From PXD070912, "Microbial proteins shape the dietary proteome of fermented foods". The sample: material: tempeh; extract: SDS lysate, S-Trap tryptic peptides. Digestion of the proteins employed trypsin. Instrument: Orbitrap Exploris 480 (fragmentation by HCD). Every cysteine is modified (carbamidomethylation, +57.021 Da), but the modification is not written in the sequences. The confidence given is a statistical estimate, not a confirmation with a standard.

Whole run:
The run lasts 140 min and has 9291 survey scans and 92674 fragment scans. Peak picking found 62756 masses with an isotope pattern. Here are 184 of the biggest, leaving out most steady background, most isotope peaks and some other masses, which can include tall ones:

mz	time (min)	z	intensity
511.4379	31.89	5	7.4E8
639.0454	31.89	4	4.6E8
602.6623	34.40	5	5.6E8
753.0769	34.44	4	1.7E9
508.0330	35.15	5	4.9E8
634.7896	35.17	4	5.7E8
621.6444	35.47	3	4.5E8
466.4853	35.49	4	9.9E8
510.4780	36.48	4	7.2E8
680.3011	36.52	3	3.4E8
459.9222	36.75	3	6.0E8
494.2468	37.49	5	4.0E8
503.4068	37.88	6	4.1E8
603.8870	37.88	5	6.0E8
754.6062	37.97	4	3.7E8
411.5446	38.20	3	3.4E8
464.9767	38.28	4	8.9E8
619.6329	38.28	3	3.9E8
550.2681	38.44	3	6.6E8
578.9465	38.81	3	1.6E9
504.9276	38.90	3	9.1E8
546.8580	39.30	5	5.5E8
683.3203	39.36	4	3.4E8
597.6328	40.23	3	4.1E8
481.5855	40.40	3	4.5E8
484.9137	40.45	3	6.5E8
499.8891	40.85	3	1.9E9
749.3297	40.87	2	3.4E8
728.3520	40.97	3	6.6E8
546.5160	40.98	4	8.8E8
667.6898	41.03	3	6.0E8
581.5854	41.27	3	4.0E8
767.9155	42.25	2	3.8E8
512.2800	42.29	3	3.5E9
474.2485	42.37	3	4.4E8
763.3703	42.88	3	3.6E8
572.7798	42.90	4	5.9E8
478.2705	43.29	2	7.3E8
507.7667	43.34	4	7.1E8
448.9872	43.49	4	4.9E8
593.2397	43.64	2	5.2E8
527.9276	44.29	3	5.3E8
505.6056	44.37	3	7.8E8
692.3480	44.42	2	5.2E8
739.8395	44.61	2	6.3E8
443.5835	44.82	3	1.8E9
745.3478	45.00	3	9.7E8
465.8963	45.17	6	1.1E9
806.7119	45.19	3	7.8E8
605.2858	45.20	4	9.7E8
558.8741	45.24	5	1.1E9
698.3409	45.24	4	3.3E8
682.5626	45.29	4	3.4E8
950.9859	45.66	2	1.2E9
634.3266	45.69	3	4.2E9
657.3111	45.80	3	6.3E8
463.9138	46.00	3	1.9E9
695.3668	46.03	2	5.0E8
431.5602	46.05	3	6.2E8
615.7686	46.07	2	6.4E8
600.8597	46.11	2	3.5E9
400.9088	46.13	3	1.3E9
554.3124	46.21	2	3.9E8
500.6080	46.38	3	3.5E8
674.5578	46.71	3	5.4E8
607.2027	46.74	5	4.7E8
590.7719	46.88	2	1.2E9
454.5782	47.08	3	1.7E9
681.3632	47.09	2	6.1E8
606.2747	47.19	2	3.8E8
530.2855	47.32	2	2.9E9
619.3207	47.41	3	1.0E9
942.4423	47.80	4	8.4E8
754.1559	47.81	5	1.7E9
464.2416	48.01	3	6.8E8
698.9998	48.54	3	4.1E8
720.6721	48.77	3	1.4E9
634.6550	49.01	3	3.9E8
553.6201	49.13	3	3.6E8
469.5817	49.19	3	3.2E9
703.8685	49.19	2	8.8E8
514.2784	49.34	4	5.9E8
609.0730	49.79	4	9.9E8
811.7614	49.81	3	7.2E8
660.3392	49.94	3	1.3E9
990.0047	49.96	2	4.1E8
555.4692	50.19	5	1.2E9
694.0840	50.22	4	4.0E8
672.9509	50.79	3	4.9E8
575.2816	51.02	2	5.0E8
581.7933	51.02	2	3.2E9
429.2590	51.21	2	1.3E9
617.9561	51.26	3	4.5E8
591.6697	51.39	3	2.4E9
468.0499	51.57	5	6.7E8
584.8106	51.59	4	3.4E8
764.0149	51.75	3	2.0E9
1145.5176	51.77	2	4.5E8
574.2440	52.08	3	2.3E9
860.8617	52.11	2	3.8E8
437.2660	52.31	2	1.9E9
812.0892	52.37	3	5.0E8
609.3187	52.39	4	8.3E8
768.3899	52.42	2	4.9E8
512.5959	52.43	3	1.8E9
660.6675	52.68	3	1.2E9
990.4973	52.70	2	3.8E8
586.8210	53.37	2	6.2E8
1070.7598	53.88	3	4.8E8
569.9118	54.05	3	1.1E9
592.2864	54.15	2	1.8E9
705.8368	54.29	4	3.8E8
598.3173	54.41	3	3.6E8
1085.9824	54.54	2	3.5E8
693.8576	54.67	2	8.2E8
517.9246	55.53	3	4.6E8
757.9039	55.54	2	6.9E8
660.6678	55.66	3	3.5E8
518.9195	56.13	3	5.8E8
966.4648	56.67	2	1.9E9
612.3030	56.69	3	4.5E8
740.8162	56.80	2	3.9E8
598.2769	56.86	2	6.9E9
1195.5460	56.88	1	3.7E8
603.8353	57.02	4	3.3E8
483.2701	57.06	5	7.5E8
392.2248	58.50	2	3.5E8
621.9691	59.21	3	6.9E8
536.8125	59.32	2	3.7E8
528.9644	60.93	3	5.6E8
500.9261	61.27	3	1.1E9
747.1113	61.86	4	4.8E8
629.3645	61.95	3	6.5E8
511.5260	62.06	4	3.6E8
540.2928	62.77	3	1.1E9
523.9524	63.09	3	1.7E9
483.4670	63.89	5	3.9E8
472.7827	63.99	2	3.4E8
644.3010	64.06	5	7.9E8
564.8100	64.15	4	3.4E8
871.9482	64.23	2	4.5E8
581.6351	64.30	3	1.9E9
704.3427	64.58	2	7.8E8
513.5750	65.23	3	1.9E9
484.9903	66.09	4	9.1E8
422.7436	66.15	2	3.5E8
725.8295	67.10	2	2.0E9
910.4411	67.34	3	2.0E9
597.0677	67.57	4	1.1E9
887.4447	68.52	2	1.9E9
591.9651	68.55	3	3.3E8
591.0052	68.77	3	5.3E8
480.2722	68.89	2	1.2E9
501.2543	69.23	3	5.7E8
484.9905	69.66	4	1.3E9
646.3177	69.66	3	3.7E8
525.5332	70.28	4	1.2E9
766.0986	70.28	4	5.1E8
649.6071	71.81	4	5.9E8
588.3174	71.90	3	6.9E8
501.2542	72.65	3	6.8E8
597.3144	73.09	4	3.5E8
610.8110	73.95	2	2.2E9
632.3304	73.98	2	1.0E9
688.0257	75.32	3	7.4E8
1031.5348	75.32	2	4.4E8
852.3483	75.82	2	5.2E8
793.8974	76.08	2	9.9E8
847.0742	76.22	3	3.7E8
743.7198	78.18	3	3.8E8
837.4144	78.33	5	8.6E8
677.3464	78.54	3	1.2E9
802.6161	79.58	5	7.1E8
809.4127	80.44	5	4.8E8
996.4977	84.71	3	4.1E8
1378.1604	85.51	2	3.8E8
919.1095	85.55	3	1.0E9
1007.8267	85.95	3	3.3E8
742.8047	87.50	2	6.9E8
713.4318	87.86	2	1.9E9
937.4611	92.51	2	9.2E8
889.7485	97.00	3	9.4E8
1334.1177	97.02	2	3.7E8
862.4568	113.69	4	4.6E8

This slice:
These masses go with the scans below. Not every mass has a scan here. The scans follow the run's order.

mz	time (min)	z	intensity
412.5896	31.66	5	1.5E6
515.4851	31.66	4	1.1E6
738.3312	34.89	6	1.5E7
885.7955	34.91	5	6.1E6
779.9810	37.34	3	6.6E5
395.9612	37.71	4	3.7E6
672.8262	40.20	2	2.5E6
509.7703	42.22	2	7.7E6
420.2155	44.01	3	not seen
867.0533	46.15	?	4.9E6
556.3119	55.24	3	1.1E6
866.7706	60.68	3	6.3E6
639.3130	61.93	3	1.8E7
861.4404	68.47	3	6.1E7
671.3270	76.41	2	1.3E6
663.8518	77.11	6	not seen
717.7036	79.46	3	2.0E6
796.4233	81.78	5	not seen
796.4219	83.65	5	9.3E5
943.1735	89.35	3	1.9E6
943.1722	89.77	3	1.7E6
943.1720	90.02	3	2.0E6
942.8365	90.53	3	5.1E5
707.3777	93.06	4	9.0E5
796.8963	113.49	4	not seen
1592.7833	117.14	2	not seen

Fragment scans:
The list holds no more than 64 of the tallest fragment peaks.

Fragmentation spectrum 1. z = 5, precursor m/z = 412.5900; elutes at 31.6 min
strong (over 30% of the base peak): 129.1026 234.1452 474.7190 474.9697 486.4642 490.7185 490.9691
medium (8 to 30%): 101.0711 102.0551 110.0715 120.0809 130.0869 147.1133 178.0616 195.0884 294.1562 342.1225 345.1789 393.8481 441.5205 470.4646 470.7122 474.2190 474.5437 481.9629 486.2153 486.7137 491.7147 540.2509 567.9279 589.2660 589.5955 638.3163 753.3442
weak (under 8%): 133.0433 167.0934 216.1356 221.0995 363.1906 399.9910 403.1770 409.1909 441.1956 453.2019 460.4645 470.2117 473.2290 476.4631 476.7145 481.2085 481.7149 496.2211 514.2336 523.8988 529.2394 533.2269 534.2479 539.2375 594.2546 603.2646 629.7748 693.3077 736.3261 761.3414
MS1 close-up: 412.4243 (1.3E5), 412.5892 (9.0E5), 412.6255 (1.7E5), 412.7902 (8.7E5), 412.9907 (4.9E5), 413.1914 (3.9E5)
Candidate peptides:
* VGHM[Oxidation]PSTKEEGHDFQESK (confidence 98%)
Labelled peaks: 129.1026 -> a2, 234.1452 -> y2, 110.0715 -> immonium H, 120.0809 -> immonium F, 540.2509 -> y14(3+), 474.2190 -> y8(2+), 753.3442 -> y6, 102.0551 -> immonium E, 147.1133 -> y1, 294.1562 -> b3, 474.5437 -> b13(3+), 345.1789 -> y3-18, 342.1225 -> GHM[Oxidation] internal, 130.0869 -> y1-17, 101.0711 -> immonium Q, 589.5955 -> y15(3+)+i, 638.3163 -> y5, 589.2660 -> y15(3+), 603.2646 -> y10(2+), 409.1909 -> parent-17(5+), 594.2546 -> y10-18(2+), 363.1906 -> y3, 441.1956 -> b4, 221.0995 -> b4(2+), 216.1356 -> y2-18, 473.2290 -> y4-18, 736.3261 -> y6-17, 761.3414 -> y13(2+)

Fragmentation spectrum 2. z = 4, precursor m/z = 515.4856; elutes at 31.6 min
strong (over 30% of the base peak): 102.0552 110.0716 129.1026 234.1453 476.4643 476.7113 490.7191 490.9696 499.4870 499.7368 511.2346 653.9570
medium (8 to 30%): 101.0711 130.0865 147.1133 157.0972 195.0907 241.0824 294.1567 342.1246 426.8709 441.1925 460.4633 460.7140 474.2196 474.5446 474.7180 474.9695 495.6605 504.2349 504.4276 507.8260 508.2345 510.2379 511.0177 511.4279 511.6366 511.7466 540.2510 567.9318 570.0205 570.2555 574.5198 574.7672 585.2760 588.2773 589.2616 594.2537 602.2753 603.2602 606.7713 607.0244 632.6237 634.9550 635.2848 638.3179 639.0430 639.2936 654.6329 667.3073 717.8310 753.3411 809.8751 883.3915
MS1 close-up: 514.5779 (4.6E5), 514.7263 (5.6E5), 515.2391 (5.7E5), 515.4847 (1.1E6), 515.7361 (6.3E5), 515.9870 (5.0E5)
The same neutral mass as scan 1, at another charge and at about the same time. Recurring here: scan 1's y1, y2, y5, y6, y8(2+), y10(2+), y14(3+) and y15(3+).
Candidate peptides:
* VGHM[Oxidation]PSTKEEGHDFQESK (confidence 99%)
Labelled peaks: 129.1026 -> a2, 110.0716 -> immonium H, 102.0552 -> immonium E, 511.2346 -> parent-17(4+), 490.7191 -> y17(4+), 234.1453 -> y2, 653.9570 -> y17(3+), 490.9696 -> y17(4+)+i, 499.4870 -> parent-64(4+), 499.7368 -> parent-64(4+)+i, 476.4643 -> y16(4+), 476.7113 -> y16(4+)+i, 809.8751 -> y14(2+), 147.1133 -> y1, 753.3411 -> y6, 130.0865 -> y1-17, 101.0711 -> immonium Q, 638.3179 -> y5, 635.2848 -> y16(3+)+i, 474.2196 -> y8(2+), 540.2510 -> y14(3+), 294.1567 -> b3, 603.2602 -> y10(2+), 883.3915 -> y15(2+), 594.2537 -> y10-18(2+), 342.1246 -> GHM[Oxidation] internal, 474.5446 -> b13(3+), 441.1925 -> b4, 157.0972 -> b2, 634.9550 -> y16(3+), 589.2616 -> y15(3+), 667.3073 -> y11(2+), 717.8310 -> y12(2+)

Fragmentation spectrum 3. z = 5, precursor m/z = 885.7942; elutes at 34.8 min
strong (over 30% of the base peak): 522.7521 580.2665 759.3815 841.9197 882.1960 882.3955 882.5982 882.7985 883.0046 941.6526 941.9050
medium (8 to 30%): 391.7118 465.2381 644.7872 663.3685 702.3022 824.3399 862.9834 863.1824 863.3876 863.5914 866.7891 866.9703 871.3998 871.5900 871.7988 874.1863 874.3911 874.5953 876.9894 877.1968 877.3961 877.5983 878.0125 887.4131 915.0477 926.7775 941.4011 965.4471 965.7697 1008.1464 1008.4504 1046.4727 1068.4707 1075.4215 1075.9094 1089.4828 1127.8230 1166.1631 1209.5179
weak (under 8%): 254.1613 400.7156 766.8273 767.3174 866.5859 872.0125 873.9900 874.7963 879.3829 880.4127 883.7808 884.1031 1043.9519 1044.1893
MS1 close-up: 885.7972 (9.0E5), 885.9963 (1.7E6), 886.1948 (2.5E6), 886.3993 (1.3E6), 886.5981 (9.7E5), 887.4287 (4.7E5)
Candidate peptides:
* RPSHGKHEDDEDEDEEEDQPRPDHPPQRPSRPEQQEP (confidence 90%)
Labelled peaks: 882.5982 -> parent-17(5+)+i, 882.7985 -> parent-17(5+)+2i, 882.3955 -> parent-17(5+), 841.9197 -> y14(2+), 883.0046 -> parent-17(5+)+3i, 759.3815 -> y19(3+), 882.1960 -> parent-18(5+), 580.2665 -> b10(2+), 522.7521 -> b9(2+), 915.0477 -> b23(3+), 1075.4215 -> b18(2+), 465.2381 -> b8(2+), 663.3685 -> b6, 1127.8230 -> y28(3+), 1089.4828 -> y27(3+), 702.3022 -> b12(2+), 391.7118 -> b7-18(2+), 644.7872 -> b11(2+), 824.3399 -> b14(2+), 926.7775 -> y23(3+), 1046.4727 -> y26(3+), 1166.1631 -> y29(3+), 400.7156 -> b7(2+), 766.8273 -> b13(2+), 254.1613 -> b2

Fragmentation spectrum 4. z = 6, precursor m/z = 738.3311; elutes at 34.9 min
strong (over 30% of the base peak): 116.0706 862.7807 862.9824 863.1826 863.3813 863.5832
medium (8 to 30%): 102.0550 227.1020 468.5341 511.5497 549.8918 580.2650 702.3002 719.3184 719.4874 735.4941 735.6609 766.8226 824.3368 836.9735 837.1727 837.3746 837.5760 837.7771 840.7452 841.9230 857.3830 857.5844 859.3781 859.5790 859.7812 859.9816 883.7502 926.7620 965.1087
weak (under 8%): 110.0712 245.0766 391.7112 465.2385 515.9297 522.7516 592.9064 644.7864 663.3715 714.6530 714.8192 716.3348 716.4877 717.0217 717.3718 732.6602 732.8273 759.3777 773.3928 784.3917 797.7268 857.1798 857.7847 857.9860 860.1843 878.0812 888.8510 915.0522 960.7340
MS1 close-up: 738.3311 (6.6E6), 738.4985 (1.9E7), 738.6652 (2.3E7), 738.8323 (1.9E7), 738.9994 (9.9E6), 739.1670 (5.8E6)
Same neutral mass as scan 3, at another charge and at about the same time. Shared peaks include scan 3's b10(2+), b11(2+), b12(2+), b13(2+), b14(2+), y14(2+), y19(3+) and y23(3+).
Candidate peptides:
* RPSHGKHEDDEDEDEEEDQPRPDHPPQRPSRPEQQEP (confidence 90%)
Labelled peaks: 116.0706 -> y1, 102.0550 -> immonium E, 702.3002 -> b12(2+), 824.3368 -> b14(2+), 883.7502 -> y22(3+), 549.8918 -> b14(3+), 735.6609 -> parent-17(6+)+i, 468.5341 -> b12(3+), 735.4941 -> parent-17(6+), 766.8226 -> b13(2+), 840.7452 -> y21(3+), 511.5497 -> b13(3+), 926.7620 -> y23(3+), 965.1087 -> y24(3+), 227.1020 -> y2-18, 841.9230 -> y14(2+), 580.2650 -> b10(2+), 644.7864 -> b11(2+), 797.7268 -> y20(3+), 515.9297 -> y13(3+), 888.8510 -> b15(2+), 522.7516 -> b9(2+), 759.3777 -> y19(3+), 960.7340 -> b24(3+), 773.3928 -> y13(2+), 592.9064 -> b15(3+), 663.3715 -> b6, 110.0712 -> immonium H, 465.2385 -> b8(2+), 391.7112 -> b7-18(2+)

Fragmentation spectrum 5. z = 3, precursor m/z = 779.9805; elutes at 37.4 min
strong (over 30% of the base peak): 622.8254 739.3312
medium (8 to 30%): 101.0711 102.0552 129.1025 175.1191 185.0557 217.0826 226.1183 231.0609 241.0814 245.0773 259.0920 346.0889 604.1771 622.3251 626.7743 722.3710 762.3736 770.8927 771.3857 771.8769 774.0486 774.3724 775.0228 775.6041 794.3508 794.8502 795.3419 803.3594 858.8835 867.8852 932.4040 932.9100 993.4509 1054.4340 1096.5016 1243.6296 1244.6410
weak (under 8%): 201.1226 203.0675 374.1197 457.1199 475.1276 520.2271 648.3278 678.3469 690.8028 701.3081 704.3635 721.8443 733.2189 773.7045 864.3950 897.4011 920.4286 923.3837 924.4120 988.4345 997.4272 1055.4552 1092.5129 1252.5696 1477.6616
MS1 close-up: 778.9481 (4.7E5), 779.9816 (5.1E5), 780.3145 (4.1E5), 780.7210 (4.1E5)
Candidate peptides:
* DDDEEEQPQCVETDKGCQR (confidence 99%)
Labelled peaks: 739.3312 -> y12(2+), 102.0552 -> immonium E, 794.8502 -> y13-17(2+), 346.0889 -> b3, 867.8852 -> y14(2+), 245.0773 -> DE internal, 932.9100 -> y15(2+)+i, 101.0711 -> immonium Q, 231.0609 -> b2, 932.4040 -> y15(2+), 794.3508 -> y13-18(2+), 175.1191 -> y1, 226.1183 -> QP internal, 993.4509 -> y8, 858.8835 -> y14-18(2+), 604.1771 -> b5, 217.0826 -> TD internal, 259.0920 -> EE internal, 1054.4340 -> y17(2+), 803.3594 -> y13(2+), 241.0814 -> EE-18 internal, 626.7743 -> y10(2+), 475.1276 -> b4, 648.3278 -> y5, 203.0675 -> a2, 1092.5129 -> y9, 374.1197 -> DEE internal, 923.3837 -> y15-18(2+), 864.3950 -> y7, 457.1199 -> b4-18, 690.8028 -> y11(2+), 520.2271 -> y4, 1477.6616 -> y12, 733.2189 -> b6

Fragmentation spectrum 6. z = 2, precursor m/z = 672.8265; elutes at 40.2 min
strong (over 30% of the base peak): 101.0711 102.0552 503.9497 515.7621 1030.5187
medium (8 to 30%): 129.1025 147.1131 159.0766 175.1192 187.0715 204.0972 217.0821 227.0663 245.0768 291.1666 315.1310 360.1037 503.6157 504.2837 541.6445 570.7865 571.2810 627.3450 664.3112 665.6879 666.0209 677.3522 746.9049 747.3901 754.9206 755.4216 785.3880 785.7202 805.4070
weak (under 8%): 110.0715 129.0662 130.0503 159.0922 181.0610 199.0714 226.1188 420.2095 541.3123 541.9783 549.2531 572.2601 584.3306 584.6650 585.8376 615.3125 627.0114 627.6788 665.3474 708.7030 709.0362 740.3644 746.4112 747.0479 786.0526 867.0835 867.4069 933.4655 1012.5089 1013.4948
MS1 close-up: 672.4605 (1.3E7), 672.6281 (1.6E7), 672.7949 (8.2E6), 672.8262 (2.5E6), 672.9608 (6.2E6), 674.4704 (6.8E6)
Candidate peptides:
* DAQPQQKEEGSK (confidence 99%)
Labelled peaks: 1030.5187 -> y9, 101.0711 -> immonium Q, 515.7621 -> y9(2+), 102.0552 -> immonium E, 187.0715 -> b2, 571.2810 -> y10-17(2+), 159.0766 -> a2, 129.1025 -> y1-18, 664.3112 -> parent-17(2+), 315.1310 -> b3, 570.7865 -> y10-18(2+), 291.1666 -> y3, 147.1131 -> y1, 677.3522 -> y6, 805.4070 -> y7, 615.3125 -> y11(2+), 420.2095 -> y4, 1013.4948 -> y9-17, 933.4655 -> y8, 549.2531 -> y5, 1012.5089 -> y9-18

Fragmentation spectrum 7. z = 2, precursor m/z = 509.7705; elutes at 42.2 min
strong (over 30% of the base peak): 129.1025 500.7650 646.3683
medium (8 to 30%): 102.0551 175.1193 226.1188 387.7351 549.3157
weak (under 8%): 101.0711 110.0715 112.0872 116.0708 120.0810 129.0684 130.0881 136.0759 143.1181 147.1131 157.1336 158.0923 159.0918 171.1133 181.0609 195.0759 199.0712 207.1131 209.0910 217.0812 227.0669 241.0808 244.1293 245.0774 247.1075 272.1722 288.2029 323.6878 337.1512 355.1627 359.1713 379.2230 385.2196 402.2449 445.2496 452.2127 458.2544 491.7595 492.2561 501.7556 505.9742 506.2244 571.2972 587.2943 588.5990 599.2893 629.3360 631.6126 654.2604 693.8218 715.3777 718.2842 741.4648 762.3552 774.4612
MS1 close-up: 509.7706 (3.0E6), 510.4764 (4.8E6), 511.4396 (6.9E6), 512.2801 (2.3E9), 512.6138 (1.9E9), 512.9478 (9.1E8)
Candidate peptides:
* EDKPFNLR (confidence 99%)
Labelled peaks: 646.3683 -> y5, 500.7650 -> parent-18(2+), 387.7351 -> y6(2+), 175.1193 -> y1, 102.0551 -> a1, 549.3157 -> y4, 323.6878 -> y5(2+), 244.1293 -> DK internal, 402.2449 -> y3, 774.4612 -> y6, 120.0810 -> immonium F, 629.3360 -> y5-17, 445.2496 -> y7(2+), 379.2230 -> y6-17(2+), 288.2029 -> y2, 355.1627 -> b3-18, 227.0669 -> b2-18, 359.1713 -> PFN internal, 217.0812 -> a2, 452.2127 -> b4-18, 245.0774 -> b2, 158.0923 -> y1-17, 385.2196 -> y3-17, 599.2893 -> b5-18, 112.0872 -> immonium R-17

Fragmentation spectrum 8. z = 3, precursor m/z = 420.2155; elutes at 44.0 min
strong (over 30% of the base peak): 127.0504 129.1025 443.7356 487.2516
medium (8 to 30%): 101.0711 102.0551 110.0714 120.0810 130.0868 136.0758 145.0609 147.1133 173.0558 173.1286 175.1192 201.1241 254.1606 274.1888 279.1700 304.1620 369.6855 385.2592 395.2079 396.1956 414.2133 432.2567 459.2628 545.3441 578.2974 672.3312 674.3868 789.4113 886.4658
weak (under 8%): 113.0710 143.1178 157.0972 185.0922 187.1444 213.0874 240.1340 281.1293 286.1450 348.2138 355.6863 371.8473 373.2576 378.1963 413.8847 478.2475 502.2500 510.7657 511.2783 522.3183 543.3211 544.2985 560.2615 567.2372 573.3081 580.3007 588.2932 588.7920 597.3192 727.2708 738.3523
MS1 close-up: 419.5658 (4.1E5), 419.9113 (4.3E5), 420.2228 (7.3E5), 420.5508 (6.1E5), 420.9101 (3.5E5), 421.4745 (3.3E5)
Candidate peptides:
* GDLSPDELKER (confidence 99%)
Labelled peaks: 443.7356 -> y7(2+), 487.2516 -> y8(2+), 175.1192 -> y1, 395.2079 -> y6(2+), 789.4113 -> y6, 201.1241 -> LS internal, 414.2133 -> parent-18(3+), 173.0558 -> b2, 145.0609 -> a2, 674.3868 -> y5, 102.0551 -> immonium E, 886.4658 -> y7, 173.1286 -> LS-28 internal, 304.1620 -> y2, 545.3441 -> y4, 432.2567 -> y3, 213.0874 -> PD internal, 567.2372 -> b6-18, 157.0972 -> SP-28 internal, 185.0922 -> SP internal

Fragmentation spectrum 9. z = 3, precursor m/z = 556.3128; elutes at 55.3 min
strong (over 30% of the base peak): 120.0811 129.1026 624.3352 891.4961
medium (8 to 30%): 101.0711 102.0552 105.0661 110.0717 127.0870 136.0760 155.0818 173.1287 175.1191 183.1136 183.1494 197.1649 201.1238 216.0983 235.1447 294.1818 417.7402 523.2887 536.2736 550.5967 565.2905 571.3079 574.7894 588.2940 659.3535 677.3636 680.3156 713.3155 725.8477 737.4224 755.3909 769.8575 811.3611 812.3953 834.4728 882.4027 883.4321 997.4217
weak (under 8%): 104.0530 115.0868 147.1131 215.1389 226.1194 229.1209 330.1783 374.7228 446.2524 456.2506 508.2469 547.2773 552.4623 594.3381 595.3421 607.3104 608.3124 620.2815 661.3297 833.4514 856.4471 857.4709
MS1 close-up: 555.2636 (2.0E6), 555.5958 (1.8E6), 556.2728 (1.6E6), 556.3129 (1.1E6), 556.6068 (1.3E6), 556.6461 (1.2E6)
Candidate peptides:
* VYKGQTVGPLTFQTK (confidence 99%)
Labelled peaks: 129.1026 -> y1-18, 891.4961 -> y8, 624.3352 -> y5, 120.0811 -> immonium F, 136.0760 -> immonium Y, 834.4728 -> y7, 417.7402 -> y7(2+), 677.3636 -> b6, 737.4224 -> y6, 523.2887 -> y4, 235.1447 -> a2, 101.0711 -> immonium Q, 659.3535 -> b6-18, 147.1131 -> y1, 607.3104 -> y5-17, 833.4514 -> b8, 446.2524 -> y8(2+), 330.1783 -> b6-18(2+)

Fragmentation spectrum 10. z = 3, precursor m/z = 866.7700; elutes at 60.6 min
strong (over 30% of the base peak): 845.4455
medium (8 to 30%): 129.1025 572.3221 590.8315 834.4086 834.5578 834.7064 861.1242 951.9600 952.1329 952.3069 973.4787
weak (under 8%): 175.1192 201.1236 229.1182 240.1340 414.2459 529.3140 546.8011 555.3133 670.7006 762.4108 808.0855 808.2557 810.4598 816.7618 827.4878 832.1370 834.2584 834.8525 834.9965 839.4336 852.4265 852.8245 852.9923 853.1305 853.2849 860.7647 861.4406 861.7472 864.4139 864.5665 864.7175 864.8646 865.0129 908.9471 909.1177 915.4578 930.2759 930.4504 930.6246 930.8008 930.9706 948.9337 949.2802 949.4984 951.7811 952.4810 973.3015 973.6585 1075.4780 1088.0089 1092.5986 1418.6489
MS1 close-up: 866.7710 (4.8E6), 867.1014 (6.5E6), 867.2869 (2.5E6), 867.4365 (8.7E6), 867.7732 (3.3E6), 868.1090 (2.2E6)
Candidate peptides:
* [Acetyl]-AAEM[Oxidation]ERESLITEAPNAPVTAQRR (confidence 60%)
* none of these (confidence 40%)
Labelled peaks: 590.8315 -> y11(2+), 555.3133 -> y10(2+), 175.1192 -> y1, 1418.6489 -> b12, 860.7647 -> parent-18(3+), 1092.5986 -> y10-17, 810.4598 -> y7-17, 414.2459 -> y7(2+), 1075.4780 -> b9, 546.8011 -> y10-17(2+), 827.4878 -> y7

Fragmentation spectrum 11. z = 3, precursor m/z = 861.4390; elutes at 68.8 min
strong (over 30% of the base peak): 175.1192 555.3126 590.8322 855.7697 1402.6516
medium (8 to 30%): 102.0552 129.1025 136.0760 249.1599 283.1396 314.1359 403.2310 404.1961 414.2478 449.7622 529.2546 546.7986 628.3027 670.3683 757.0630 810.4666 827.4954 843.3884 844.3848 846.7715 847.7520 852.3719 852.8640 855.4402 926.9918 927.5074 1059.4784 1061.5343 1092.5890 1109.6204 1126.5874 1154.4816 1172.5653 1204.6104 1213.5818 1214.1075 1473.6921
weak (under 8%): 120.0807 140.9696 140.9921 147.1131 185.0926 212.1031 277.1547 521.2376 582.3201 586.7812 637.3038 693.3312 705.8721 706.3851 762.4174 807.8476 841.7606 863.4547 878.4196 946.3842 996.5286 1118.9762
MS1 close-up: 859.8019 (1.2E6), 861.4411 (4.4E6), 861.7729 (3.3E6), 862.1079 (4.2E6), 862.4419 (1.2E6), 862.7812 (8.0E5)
Candidate peptides:
* [Acetyl]-AAEMERESLITEAPNAPVTAQRR (confidence 99%)
Labelled peaks: 590.8322 -> y11(2+), 855.7697 -> parent-17(3+), 1402.6516 -> b12, 555.3126 -> y10(2+), 175.1192 -> y1, 855.4402 -> parent-18(3+), 1473.6921 -> b13, 1092.5890 -> y10-17, 1059.4784 -> b9, 810.4666 -> y7-17, 757.0630 -> y20(3+), 546.7986 -> y10-17(2+), 1204.6104 -> b22(2+), 1109.6204 -> y10, 1172.5653 -> b10, 827.4954 -> y7, 628.3027 -> b11-18(2+), 414.2478 -> y7(2+), 926.9918 -> y17(2+), 283.1396 -> APN internal, 314.1359 -> b3, 1126.5874 -> y20-17(2+), 102.0552 -> immonium E, 449.7622 -> y8(2+), 185.0926 -> b2, 212.1031 -> PN internal, 996.5286 -> y18-17(2+), 705.8721 -> y13(2+), 637.3038 -> b11(2+), 946.3842 -> b8, 521.2376 -> b9-18(2+), 582.3201 -> y11-17(2+), 586.7812 -> b10(2+), 878.4196 -> b16(2+), 762.4174 -> y14(2+)

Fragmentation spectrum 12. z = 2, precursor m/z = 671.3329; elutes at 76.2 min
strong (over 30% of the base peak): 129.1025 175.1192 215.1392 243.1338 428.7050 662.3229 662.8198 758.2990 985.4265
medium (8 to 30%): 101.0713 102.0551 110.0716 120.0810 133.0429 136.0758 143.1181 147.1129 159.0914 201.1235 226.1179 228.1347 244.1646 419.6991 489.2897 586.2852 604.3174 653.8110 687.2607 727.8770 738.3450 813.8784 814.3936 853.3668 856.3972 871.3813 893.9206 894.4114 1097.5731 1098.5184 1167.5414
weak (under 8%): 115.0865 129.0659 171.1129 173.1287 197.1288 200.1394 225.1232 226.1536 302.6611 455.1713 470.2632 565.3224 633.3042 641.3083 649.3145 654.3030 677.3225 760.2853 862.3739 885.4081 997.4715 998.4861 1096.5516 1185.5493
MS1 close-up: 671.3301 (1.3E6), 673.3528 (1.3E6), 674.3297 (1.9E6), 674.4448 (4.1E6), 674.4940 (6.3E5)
Candidate peptides:
* GISIDHDDGTRR (confidence 60%)
* none of these (confidence 40%)
Labelled peaks: 428.7050 -> y7(2+), 662.8198 -> parent-17(2+), 662.3229 -> parent-18(2+), 175.1192 -> y1, 489.2897 -> y4, 853.3668 -> b8, 738.3450 -> b7, 110.0716 -> immonium H, 604.3174 -> y5, 419.6991 -> y7-18(2+), 1167.5414 -> b11, 143.1181 -> a2, 856.3972 -> y7, 171.1129 -> b2

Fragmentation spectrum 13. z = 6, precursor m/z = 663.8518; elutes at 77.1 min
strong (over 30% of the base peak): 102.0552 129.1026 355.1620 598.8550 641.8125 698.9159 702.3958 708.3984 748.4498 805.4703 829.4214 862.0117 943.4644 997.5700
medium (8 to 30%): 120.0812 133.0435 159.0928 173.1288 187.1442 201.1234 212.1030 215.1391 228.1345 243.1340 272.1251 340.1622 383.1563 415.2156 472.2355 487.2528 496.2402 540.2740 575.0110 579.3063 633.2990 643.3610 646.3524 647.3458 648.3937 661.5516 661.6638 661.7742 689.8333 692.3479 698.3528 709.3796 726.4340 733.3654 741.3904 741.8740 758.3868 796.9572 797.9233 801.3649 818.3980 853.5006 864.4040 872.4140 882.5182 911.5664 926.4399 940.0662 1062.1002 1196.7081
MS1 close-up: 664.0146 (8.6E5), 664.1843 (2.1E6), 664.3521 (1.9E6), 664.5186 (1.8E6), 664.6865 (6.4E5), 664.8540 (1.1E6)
Candidate peptides:
* FRLPEDANPNQISCTLENGVLNVTVPKVEKKPENK (confidence 90%)
Labelled peaks: 805.4703 -> y14(2+), 943.4644 -> b8, 862.0117 -> y15(2+), 698.9159 -> y12(2+), 129.1026 -> y1-18, 598.8550 -> y10(2+), 748.4498 -> y13(2+), 829.4214 -> b7, 641.8125 -> b11(2+), 102.0552 -> immonium E, 758.3868 -> b6, 1196.7081 -> y10, 472.2355 -> b8(2+), 633.2990 -> b11-17(2+), 120.0812 -> immonium F, 487.2528 -> y4, 698.3528 -> b12(2+), 187.1442 -> TL-28 internal, 575.0110 -> y15(3+), 215.1391 -> TL internal, 133.0435 -> immonium C(cam), 741.8740 -> b13(2+), 340.1622 -> PNQ internal, 796.9572 -> y14-17(2+), 201.1234 -> IS internal, 243.1340 -> LE internal, 733.3654 -> b13-17(2+), 648.3937 -> y11(2+), 926.4399 -> b8-17, 872.4140 -> b15(2+), 212.1030 -> NP internal, 415.2156 -> b7(2+), 940.0662 -> y17(2+), 853.5006 -> y15-17(2+), 173.1288 -> IS-28 internal, 643.3610 -> b5, 228.1345 -> LN internal

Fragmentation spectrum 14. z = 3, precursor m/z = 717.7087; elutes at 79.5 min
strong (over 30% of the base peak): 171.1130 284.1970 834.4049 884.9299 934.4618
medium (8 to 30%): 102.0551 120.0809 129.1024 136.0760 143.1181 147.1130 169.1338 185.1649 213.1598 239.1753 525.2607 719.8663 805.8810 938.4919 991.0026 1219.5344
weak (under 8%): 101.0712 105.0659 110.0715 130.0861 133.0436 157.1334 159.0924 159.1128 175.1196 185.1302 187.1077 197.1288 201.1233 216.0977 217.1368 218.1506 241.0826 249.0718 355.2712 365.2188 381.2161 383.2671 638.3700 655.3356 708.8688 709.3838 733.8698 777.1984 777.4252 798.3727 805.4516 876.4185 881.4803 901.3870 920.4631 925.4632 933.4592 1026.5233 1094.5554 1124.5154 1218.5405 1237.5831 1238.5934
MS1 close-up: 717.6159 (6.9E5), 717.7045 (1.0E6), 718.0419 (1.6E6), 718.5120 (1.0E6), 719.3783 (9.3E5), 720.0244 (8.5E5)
Candidate peptides:
* VALVTGGDSGIGRAVCLCFAK (confidence 99%)
Labelled peaks: 884.9299 -> y17(2+), 934.4618 -> y18(2+), 834.4049 -> y16(2+), 284.1970 -> b3, 171.1130 -> b2, 129.1024 -> y1-18, 991.0026 -> y19(2+), 185.1649 -> LV-28 internal, 143.1181 -> a2, 120.0809 -> immonium F, 719.8663 -> y13(2+), 147.1130 -> y1, 213.1598 -> LV internal, 216.0977 -> TGG internal, 201.1233 -> y2-17, 1026.5233 -> y20(2+), 185.1302 -> AL internal, 355.2712 -> a4, 218.1506 -> y2, 383.2671 -> b4, 876.4185 -> y17-17(2+), 157.1334 -> AL-28 internal, 365.2188 -> y3, 133.0436 -> immonium C(cam), 925.4632 -> y18-18(2+), 130.0861 -> y1-17

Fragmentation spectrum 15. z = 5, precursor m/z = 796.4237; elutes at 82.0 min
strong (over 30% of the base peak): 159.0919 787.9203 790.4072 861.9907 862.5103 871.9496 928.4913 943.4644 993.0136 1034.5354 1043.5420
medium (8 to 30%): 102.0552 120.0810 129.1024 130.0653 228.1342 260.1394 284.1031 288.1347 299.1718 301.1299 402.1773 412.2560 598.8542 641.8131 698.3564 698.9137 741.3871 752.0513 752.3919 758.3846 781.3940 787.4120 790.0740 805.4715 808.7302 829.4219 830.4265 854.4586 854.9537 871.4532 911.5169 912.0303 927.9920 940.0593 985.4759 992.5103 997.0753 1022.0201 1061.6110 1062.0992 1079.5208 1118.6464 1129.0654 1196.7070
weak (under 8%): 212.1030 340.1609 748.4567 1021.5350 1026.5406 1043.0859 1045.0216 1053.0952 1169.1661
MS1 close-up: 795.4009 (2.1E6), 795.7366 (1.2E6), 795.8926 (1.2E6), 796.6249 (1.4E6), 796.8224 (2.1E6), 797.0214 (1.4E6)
Same neutral mass as scan 13, at another charge, but 5 min later. The peaks in common include that scan's b11(2+), b12(2+), y10, y10(2+), y12(2+), y13(2+), y14(2+) and y17(2+).
Candidate peptides:
* FRLPEDANPNQISCTLENGVLNVTVPKVEKKPENK (confidence 90%)
Labelled peaks: 943.4644 -> b8, 299.1718 -> y5-18(2+), 805.4715 -> y14(2+), 129.1024 -> y1-18, 120.0810 -> immonium F, 641.8131 -> b11(2+), 997.0753 -> y18(2+), 698.9137 -> y12(2+), 102.0552 -> immonium E, 1061.6110 -> y19(2+), 940.0593 -> y17(2+), 829.4219 -> b7, 1196.7070 -> y10, 598.8542 -> y10(2+), 698.3564 -> b12(2+), 758.3846 -> b6, 340.1609 -> PNQ internal, 748.4567 -> y13(2+), 1053.0952 -> y19-17(2+)

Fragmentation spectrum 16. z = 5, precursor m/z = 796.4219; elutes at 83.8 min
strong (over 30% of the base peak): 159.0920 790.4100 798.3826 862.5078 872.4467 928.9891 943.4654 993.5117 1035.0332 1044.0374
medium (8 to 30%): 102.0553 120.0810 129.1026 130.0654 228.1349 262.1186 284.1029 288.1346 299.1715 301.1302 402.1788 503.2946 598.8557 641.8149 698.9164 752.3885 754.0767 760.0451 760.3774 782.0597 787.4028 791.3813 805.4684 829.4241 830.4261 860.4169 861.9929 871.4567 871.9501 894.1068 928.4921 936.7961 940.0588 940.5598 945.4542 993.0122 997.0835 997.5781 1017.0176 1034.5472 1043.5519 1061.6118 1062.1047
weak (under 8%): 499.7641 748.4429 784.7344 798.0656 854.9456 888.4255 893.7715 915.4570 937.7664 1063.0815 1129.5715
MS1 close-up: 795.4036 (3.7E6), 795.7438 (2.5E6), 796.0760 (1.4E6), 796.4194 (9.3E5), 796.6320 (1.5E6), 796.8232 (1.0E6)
Same neutral mass as scan 13, in a different charge state, but 7 min later. Shared peaks include that scan's b7, b8, b11(2+), y10(2+), y12(2+), y13(2+), y14(2+) and y17(2+).
Candidate peptides:
* FRLPEDANPNQISCTLENGVLNVTVPKVEKKPENK (confidence 90%)
Labelled peaks: 943.4654 -> b8, 120.0810 -> immonium F, 129.1026 -> y1-18, 641.8149 -> b11(2+), 805.4684 -> y14(2+), 997.5781 -> y18(2+)+i, 1062.1047 -> y19(2+)+i, 299.1715 -> y5-18(2+), 698.9164 -> y12(2+), 940.5598 -> y17(2+)+i, 102.0553 -> immonium E, 598.8557 -> y10(2+), 997.0835 -> y18(2+), 1061.6118 -> y19(2+), 940.0588 -> y17(2+), 829.4241 -> b7, 748.4429 -> y13(2+)

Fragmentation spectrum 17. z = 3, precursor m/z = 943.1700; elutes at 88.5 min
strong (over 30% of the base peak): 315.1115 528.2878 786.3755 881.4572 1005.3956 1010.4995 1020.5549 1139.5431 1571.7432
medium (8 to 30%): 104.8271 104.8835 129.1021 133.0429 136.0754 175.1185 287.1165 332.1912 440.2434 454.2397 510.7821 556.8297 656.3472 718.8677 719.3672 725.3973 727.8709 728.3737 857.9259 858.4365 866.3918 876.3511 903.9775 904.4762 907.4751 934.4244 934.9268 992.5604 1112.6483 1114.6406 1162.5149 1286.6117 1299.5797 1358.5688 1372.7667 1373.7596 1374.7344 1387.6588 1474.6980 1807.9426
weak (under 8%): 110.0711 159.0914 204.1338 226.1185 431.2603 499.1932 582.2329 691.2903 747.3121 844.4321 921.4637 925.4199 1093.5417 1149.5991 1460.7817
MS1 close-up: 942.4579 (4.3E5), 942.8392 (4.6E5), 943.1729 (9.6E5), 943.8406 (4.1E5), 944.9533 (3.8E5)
Candidate peptides:
* TLN[Deamidated]RNGLHLPSYSPYPQMIIVVQGK isolated at M+1 (confidence 90%)
Labelled peaks: 1020.5549 -> b9, 454.2397 -> b8(2+), 1112.6483 -> y10, 1373.7596 -> y12+i, 1372.7667 -> y12, 510.7821 -> b9(2+), 719.3672 -> b13-18(2+)+i, 129.1021 -> y1-18, 904.4762 -> y16(2+)+i, 728.3737 -> b13(2+)+i, 907.4751 -> b8, 718.8677 -> b13-18(2+), 857.9259 -> b15(2+), 727.8709 -> b13(2+), 136.0754 -> immonium Y, 992.5604 -> a9, 903.9775 -> y16(2+), 556.8297 -> y10(2+), 332.1912 -> y3, 204.1338 -> y2, 431.2603 -> y4, 110.0711 -> immonium H

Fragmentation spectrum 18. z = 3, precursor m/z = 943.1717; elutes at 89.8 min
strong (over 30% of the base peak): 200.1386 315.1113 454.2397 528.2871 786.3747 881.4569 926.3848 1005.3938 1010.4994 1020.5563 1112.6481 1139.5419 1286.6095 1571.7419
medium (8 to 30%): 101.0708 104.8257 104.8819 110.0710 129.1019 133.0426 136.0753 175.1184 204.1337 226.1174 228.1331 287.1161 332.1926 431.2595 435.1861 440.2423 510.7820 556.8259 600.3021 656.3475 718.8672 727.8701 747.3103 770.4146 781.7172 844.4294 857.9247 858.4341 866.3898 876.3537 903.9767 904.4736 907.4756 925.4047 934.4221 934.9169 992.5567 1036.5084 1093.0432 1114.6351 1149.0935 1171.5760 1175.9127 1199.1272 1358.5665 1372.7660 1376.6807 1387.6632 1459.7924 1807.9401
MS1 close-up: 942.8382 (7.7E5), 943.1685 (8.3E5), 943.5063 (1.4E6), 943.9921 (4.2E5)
Candidate peptides:
* TLN[Deamidated]RNGLHLPSYSPYPQMIIVVQGK isolated at M+1 (confidence 90%)
Labelled peaks: 1020.5563 -> b9, 454.2397 -> b8(2+), 1112.6481 -> y10, 510.7820 -> b9(2+), 858.4341 -> b15(2+)+i, 1372.7660 -> y12, 904.4736 -> y16(2+)+i, 718.8672 -> b13-18(2+), 727.8701 -> b13(2+), 857.9247 -> b15(2+), 907.4756 -> b8, 129.1019 -> y1-18, 556.8259 -> y10(2+), 903.9767 -> y16(2+), 431.2595 -> y4, 992.5567 -> a9, 204.1337 -> y2, 600.3021 -> b5, 110.0710 -> immonium H, 136.0753 -> immonium Y, 101.0708 -> immonium Q, 332.1926 -> y3, 770.4146 -> b7, 1459.7924 -> y13, 435.1861 -> PSYS internal, 1149.0935 -> b20(2+)

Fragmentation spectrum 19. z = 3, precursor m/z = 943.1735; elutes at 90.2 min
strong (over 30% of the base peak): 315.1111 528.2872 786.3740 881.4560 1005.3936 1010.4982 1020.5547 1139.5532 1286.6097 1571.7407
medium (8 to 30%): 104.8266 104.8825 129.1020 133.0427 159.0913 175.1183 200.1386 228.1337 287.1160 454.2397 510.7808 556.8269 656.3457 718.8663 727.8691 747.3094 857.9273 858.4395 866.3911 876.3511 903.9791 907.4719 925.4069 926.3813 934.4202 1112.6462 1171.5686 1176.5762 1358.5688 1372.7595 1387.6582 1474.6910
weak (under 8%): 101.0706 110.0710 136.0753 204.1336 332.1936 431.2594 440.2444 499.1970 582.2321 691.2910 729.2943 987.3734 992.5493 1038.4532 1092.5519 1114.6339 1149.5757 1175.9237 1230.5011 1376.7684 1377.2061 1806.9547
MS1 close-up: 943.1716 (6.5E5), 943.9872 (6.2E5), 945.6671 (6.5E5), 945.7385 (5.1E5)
Candidate peptides:
* TLN[Deamidated]RNGLHLPSYSPYPQMIIVVQGK isolated at M+1 (confidence 60%)
* none of these (confidence 40%)
Labelled peaks: 1020.5547 -> b9, 454.2397 -> b8(2+), 1112.6462 -> y10, 129.1020 -> y1-18, 718.8663 -> b13-18(2+), 1372.7595 -> y12, 727.8691 -> b13(2+), 857.9273 -> b15(2+), 510.7808 -> b9(2+), 556.8269 -> y10(2+), 903.9791 -> y16(2+), 907.4719 -> b8, 431.2594 -> y4, 136.0753 -> immonium Y, 101.0706 -> immonium Q, 204.1336 -> y2, 1806.9547 -> y16, 110.0710 -> immonium H, 1092.5519 -> b19(2+), 332.1936 -> y3

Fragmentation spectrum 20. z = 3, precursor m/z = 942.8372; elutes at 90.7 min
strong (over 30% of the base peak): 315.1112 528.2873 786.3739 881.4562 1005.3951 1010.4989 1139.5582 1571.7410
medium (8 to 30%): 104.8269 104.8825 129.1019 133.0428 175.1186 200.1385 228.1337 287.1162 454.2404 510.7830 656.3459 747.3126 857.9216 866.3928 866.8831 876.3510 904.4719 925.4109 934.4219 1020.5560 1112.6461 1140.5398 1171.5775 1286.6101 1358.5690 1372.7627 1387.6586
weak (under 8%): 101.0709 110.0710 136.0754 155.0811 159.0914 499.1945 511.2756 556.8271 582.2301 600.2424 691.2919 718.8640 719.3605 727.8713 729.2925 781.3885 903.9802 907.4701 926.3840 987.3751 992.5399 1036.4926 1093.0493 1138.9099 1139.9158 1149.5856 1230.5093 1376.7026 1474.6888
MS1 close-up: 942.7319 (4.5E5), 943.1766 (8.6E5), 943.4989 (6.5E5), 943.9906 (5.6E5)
Candidate peptides:
* TLNRN[Deamidated]GLHLPSYSPYPQMIIVVQGK (confidence 45%)
* TLN[Deamidated]RNGLHLPSYSPYPQMIIVVQGK (confidence 10%)
* none of these (confidence 45%)
The site of the modification is ambiguous.
Labelled peaks under the best match: 1020.5560 -> b9, 1112.6461 -> y10, 454.2404 -> b8(2+), 129.1019 -> y1-18, 1372.7627 -> y12, 857.9216 -> b15(2+), 510.7830 -> b9(2+), 727.8713 -> b13(2+), 719.3605 -> b13-17(2+), 136.0754 -> immonium Y, 718.8640 -> b13-18(2+), 907.4701 -> b8, 556.8271 -> y10(2+), 110.0710 -> immonium H, 101.0709 -> immonium Q, 903.9802 -> y16(2+)

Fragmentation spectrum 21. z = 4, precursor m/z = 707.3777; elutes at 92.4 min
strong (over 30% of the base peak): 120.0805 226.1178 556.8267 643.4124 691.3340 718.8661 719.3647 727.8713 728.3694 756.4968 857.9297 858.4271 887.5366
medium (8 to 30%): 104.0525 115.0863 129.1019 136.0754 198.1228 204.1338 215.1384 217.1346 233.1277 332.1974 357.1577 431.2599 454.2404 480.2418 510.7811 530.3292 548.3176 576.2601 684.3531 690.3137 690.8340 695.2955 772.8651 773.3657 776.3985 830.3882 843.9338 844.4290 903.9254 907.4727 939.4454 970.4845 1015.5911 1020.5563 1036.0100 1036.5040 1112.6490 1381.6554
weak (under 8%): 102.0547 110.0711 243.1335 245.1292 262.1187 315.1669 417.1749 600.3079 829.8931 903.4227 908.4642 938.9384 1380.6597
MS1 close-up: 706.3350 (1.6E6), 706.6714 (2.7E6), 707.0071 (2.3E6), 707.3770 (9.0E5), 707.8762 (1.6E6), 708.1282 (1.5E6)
Candidate peptides:
* TLNRN[Deamidated]GLHLPSYSPYPQMIIVVQGK (confidence 85%)
* TLN[Deamidated]RNGLHLPSYSPYPQMIIVVQGK (confidence 15%)
The site of the modification is ambiguous.
Labelled peaks under the best match: 858.4271 -> b15(2+)+i, 857.9297 -> b15(2+), 226.1178 -> PQ internal, 719.3647 -> b13-17(2+), 556.8267 -> y10(2+), 728.3694 -> b13(2+)+i, 643.4124 -> y6, 718.8661 -> b13-18(2+), 727.8713 -> b13(2+), 887.5366 -> y8, 756.4968 -> y7, 1020.5563 -> b9, 530.3292 -> y5, 970.4845 -> b17(2+), 215.1384 -> b2, 1112.6490 -> y10, 431.2599 -> y4, 104.0525 -> immonium M, 136.0754 -> immonium Y, 1036.5040 -> b18(2+)+i, 129.1019 -> y1-18, 684.3531 -> b12(2+), 357.1577 -> PQM internal, 548.3176 -> y10-17(2+), 198.1228 -> PQ-28 internal, 1015.5911 -> y9, 1036.0100 -> b18(2+), 776.3985 -> b14(2+), 510.7811 -> b9(2+), 454.2404 -> b8(2+), 204.1338 -> y2, 217.1346 -> MI-28 internal, 907.4727 -> b8, 315.1669 -> y3-17, 600.3079 -> b5, 110.0711 -> immonium H, 245.1292 -> MI internal

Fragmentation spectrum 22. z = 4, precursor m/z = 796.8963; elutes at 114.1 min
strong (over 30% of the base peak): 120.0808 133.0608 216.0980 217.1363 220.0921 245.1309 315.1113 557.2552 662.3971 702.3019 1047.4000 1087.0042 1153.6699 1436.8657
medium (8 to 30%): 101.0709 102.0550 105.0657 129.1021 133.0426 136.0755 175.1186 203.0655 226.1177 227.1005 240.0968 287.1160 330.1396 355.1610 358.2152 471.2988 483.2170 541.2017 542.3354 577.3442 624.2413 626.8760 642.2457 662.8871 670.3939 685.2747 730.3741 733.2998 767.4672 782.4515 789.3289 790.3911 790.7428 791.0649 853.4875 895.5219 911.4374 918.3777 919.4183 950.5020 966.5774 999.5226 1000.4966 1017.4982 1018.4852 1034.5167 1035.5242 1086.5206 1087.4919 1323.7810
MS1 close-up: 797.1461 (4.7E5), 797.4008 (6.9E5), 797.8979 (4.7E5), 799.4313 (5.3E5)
Candidate peptides:
* MIIIAQGKGALGVAIPGCPETFEEPQEQSN (confidence 90%)
Labelled peaks: 702.3019 -> y6, 120.0808 -> immonium F, 220.0921 -> y2, 133.0608 -> y1, 315.1113 -> PGC internal, 1436.8657 -> b15, 662.3971 -> b14(2+), 1153.6699 -> b12, 245.1309 -> b2, 217.1363 -> a2, 626.8760 -> b13(2+), 1323.7810 -> b14, 358.2152 -> b3, 101.0709 -> immonium Q, 355.1610 -> EPQ internal, 203.0655 -> y2-17, 483.2170 -> PQEQ internal, 102.0550 -> immonium E, 577.3442 -> b12(2+), 733.2998 -> PETFEE internal, 685.2747 -> y6-17, 330.1396 -> y3-18, 670.3939 -> b6, 471.2988 -> b4, 542.3354 -> b5, 133.0426 -> immonium C(cam), 767.4672 -> b16(2+)

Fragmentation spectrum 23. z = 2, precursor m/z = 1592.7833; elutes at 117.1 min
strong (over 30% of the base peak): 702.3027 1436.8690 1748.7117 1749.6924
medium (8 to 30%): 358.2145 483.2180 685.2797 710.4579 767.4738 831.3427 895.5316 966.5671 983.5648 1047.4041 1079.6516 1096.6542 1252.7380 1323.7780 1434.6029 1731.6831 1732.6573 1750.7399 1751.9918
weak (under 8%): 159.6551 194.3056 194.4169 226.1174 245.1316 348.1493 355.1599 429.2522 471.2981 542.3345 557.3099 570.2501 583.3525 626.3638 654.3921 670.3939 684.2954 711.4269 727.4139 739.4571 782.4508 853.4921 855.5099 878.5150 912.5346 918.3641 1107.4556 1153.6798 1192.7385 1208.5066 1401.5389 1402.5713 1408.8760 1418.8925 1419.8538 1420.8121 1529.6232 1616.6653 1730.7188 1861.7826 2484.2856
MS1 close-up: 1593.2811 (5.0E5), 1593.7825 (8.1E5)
The same neutral mass as scan 22, in a different charge state, but 3 min later. Shared peaks include scan 22's b3, b4, b5, b6, b12, b14, b15 and y6.
Candidate peptides:
* MIIIAQGKGALGVAIPGCPETFEEPQEQSN (confidence 99%)
Labelled peaks: 1436.8690 -> b15, 1748.7117 -> y15, 702.3027 -> y6, 1731.6831 -> y15-17, 1434.6029 -> y12, 1323.7780 -> b14, 1096.6542 -> b11, 1252.7380 -> b13, 983.5648 -> b10, 483.2180 -> PQEQ internal, 685.2797 -> y6-17, 358.2145 -> b3, 831.3427 -> y7, 1419.8538 -> b15-17, 1408.8760 -> a15, 670.3939 -> b6, 355.1599 -> EPQ internal, 1861.7826 -> y16, 542.3345 -> b5, 471.2981 -> b4, 245.1316 -> b2, 1208.5066 -> y10, 570.2501 -> PQEQS internal, 226.1174 -> PQ internal, 727.4139 -> b7, 684.2954 -> y6-18, 348.1493 -> y3, 912.5346 -> b9, 855.5099 -> b8, 1153.6798 -> b12, 1107.4556 -> y9

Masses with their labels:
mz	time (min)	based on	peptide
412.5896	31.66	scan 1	VGHM[Oxidation]PSTKEEGHDFQESK
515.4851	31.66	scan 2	VGHM[Oxidation]PSTKEEGHDFQESK
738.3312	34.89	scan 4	RPSHGKHEDDEDEDEEEDQPRPDHPPQRPSRPEQQEP
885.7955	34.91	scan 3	RPSHGKHEDDEDEDEEEDQPRPDHPPQRPSRPEQQEP
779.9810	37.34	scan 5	DDDEEEQPQCVETDKGCQR
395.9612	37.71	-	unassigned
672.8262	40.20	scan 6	DAQPQQKEEGSK
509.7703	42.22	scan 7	EDKPFNLR
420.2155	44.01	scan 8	GDLSPDELKER
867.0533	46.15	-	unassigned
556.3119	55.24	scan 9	VYKGQTVGPLTFQTK
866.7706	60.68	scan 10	[Acetyl]-AAEM[Oxidation]ERESLITEAPNAPVTAQRR (uncertain)
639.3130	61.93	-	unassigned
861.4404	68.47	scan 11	[Acetyl]-AAEMERESLITEAPNAPVTAQRR
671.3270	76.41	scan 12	GISIDHDDGTRR (uncertain)
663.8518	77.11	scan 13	FRLPEDANPNQISCTLENGVLNVTVPKVEKKPENK
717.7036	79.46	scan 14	VALVTGGDSGIGRAVCLCFAK
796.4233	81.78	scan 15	FRLPEDANPNQISCTLENGVLNVTVPKVEKKPENK
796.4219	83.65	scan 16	FRLPEDANPNQISCTLENGVLNVTVPKVEKKPENK
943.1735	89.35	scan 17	TLN[Deamidated]RNGLHLPSYSPYPQMIIVVQGK isolated at M+1
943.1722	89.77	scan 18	TLN[Deamidated]RNGLHLPSYSPYPQMIIVVQGK isolated at M+1
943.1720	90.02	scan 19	TLN[Deamidated]RNGLHLPSYSPYPQMIIVVQGK isolated at M+1 (uncertain)
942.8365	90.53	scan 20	TLNRN[Deamidated]GLHLPSYSPYPQMIIVVQGK (only a guess)
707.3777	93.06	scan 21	TLNRN[Deamidated]GLHLPSYSPYPQMIIVVQGK (site uncertain)
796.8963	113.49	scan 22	MIIIAQGKGALGVAIPGCPETFEEPQEQSN
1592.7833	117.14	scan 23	MIIIAQGKGALGVAIPGCPETFEEPQEQSN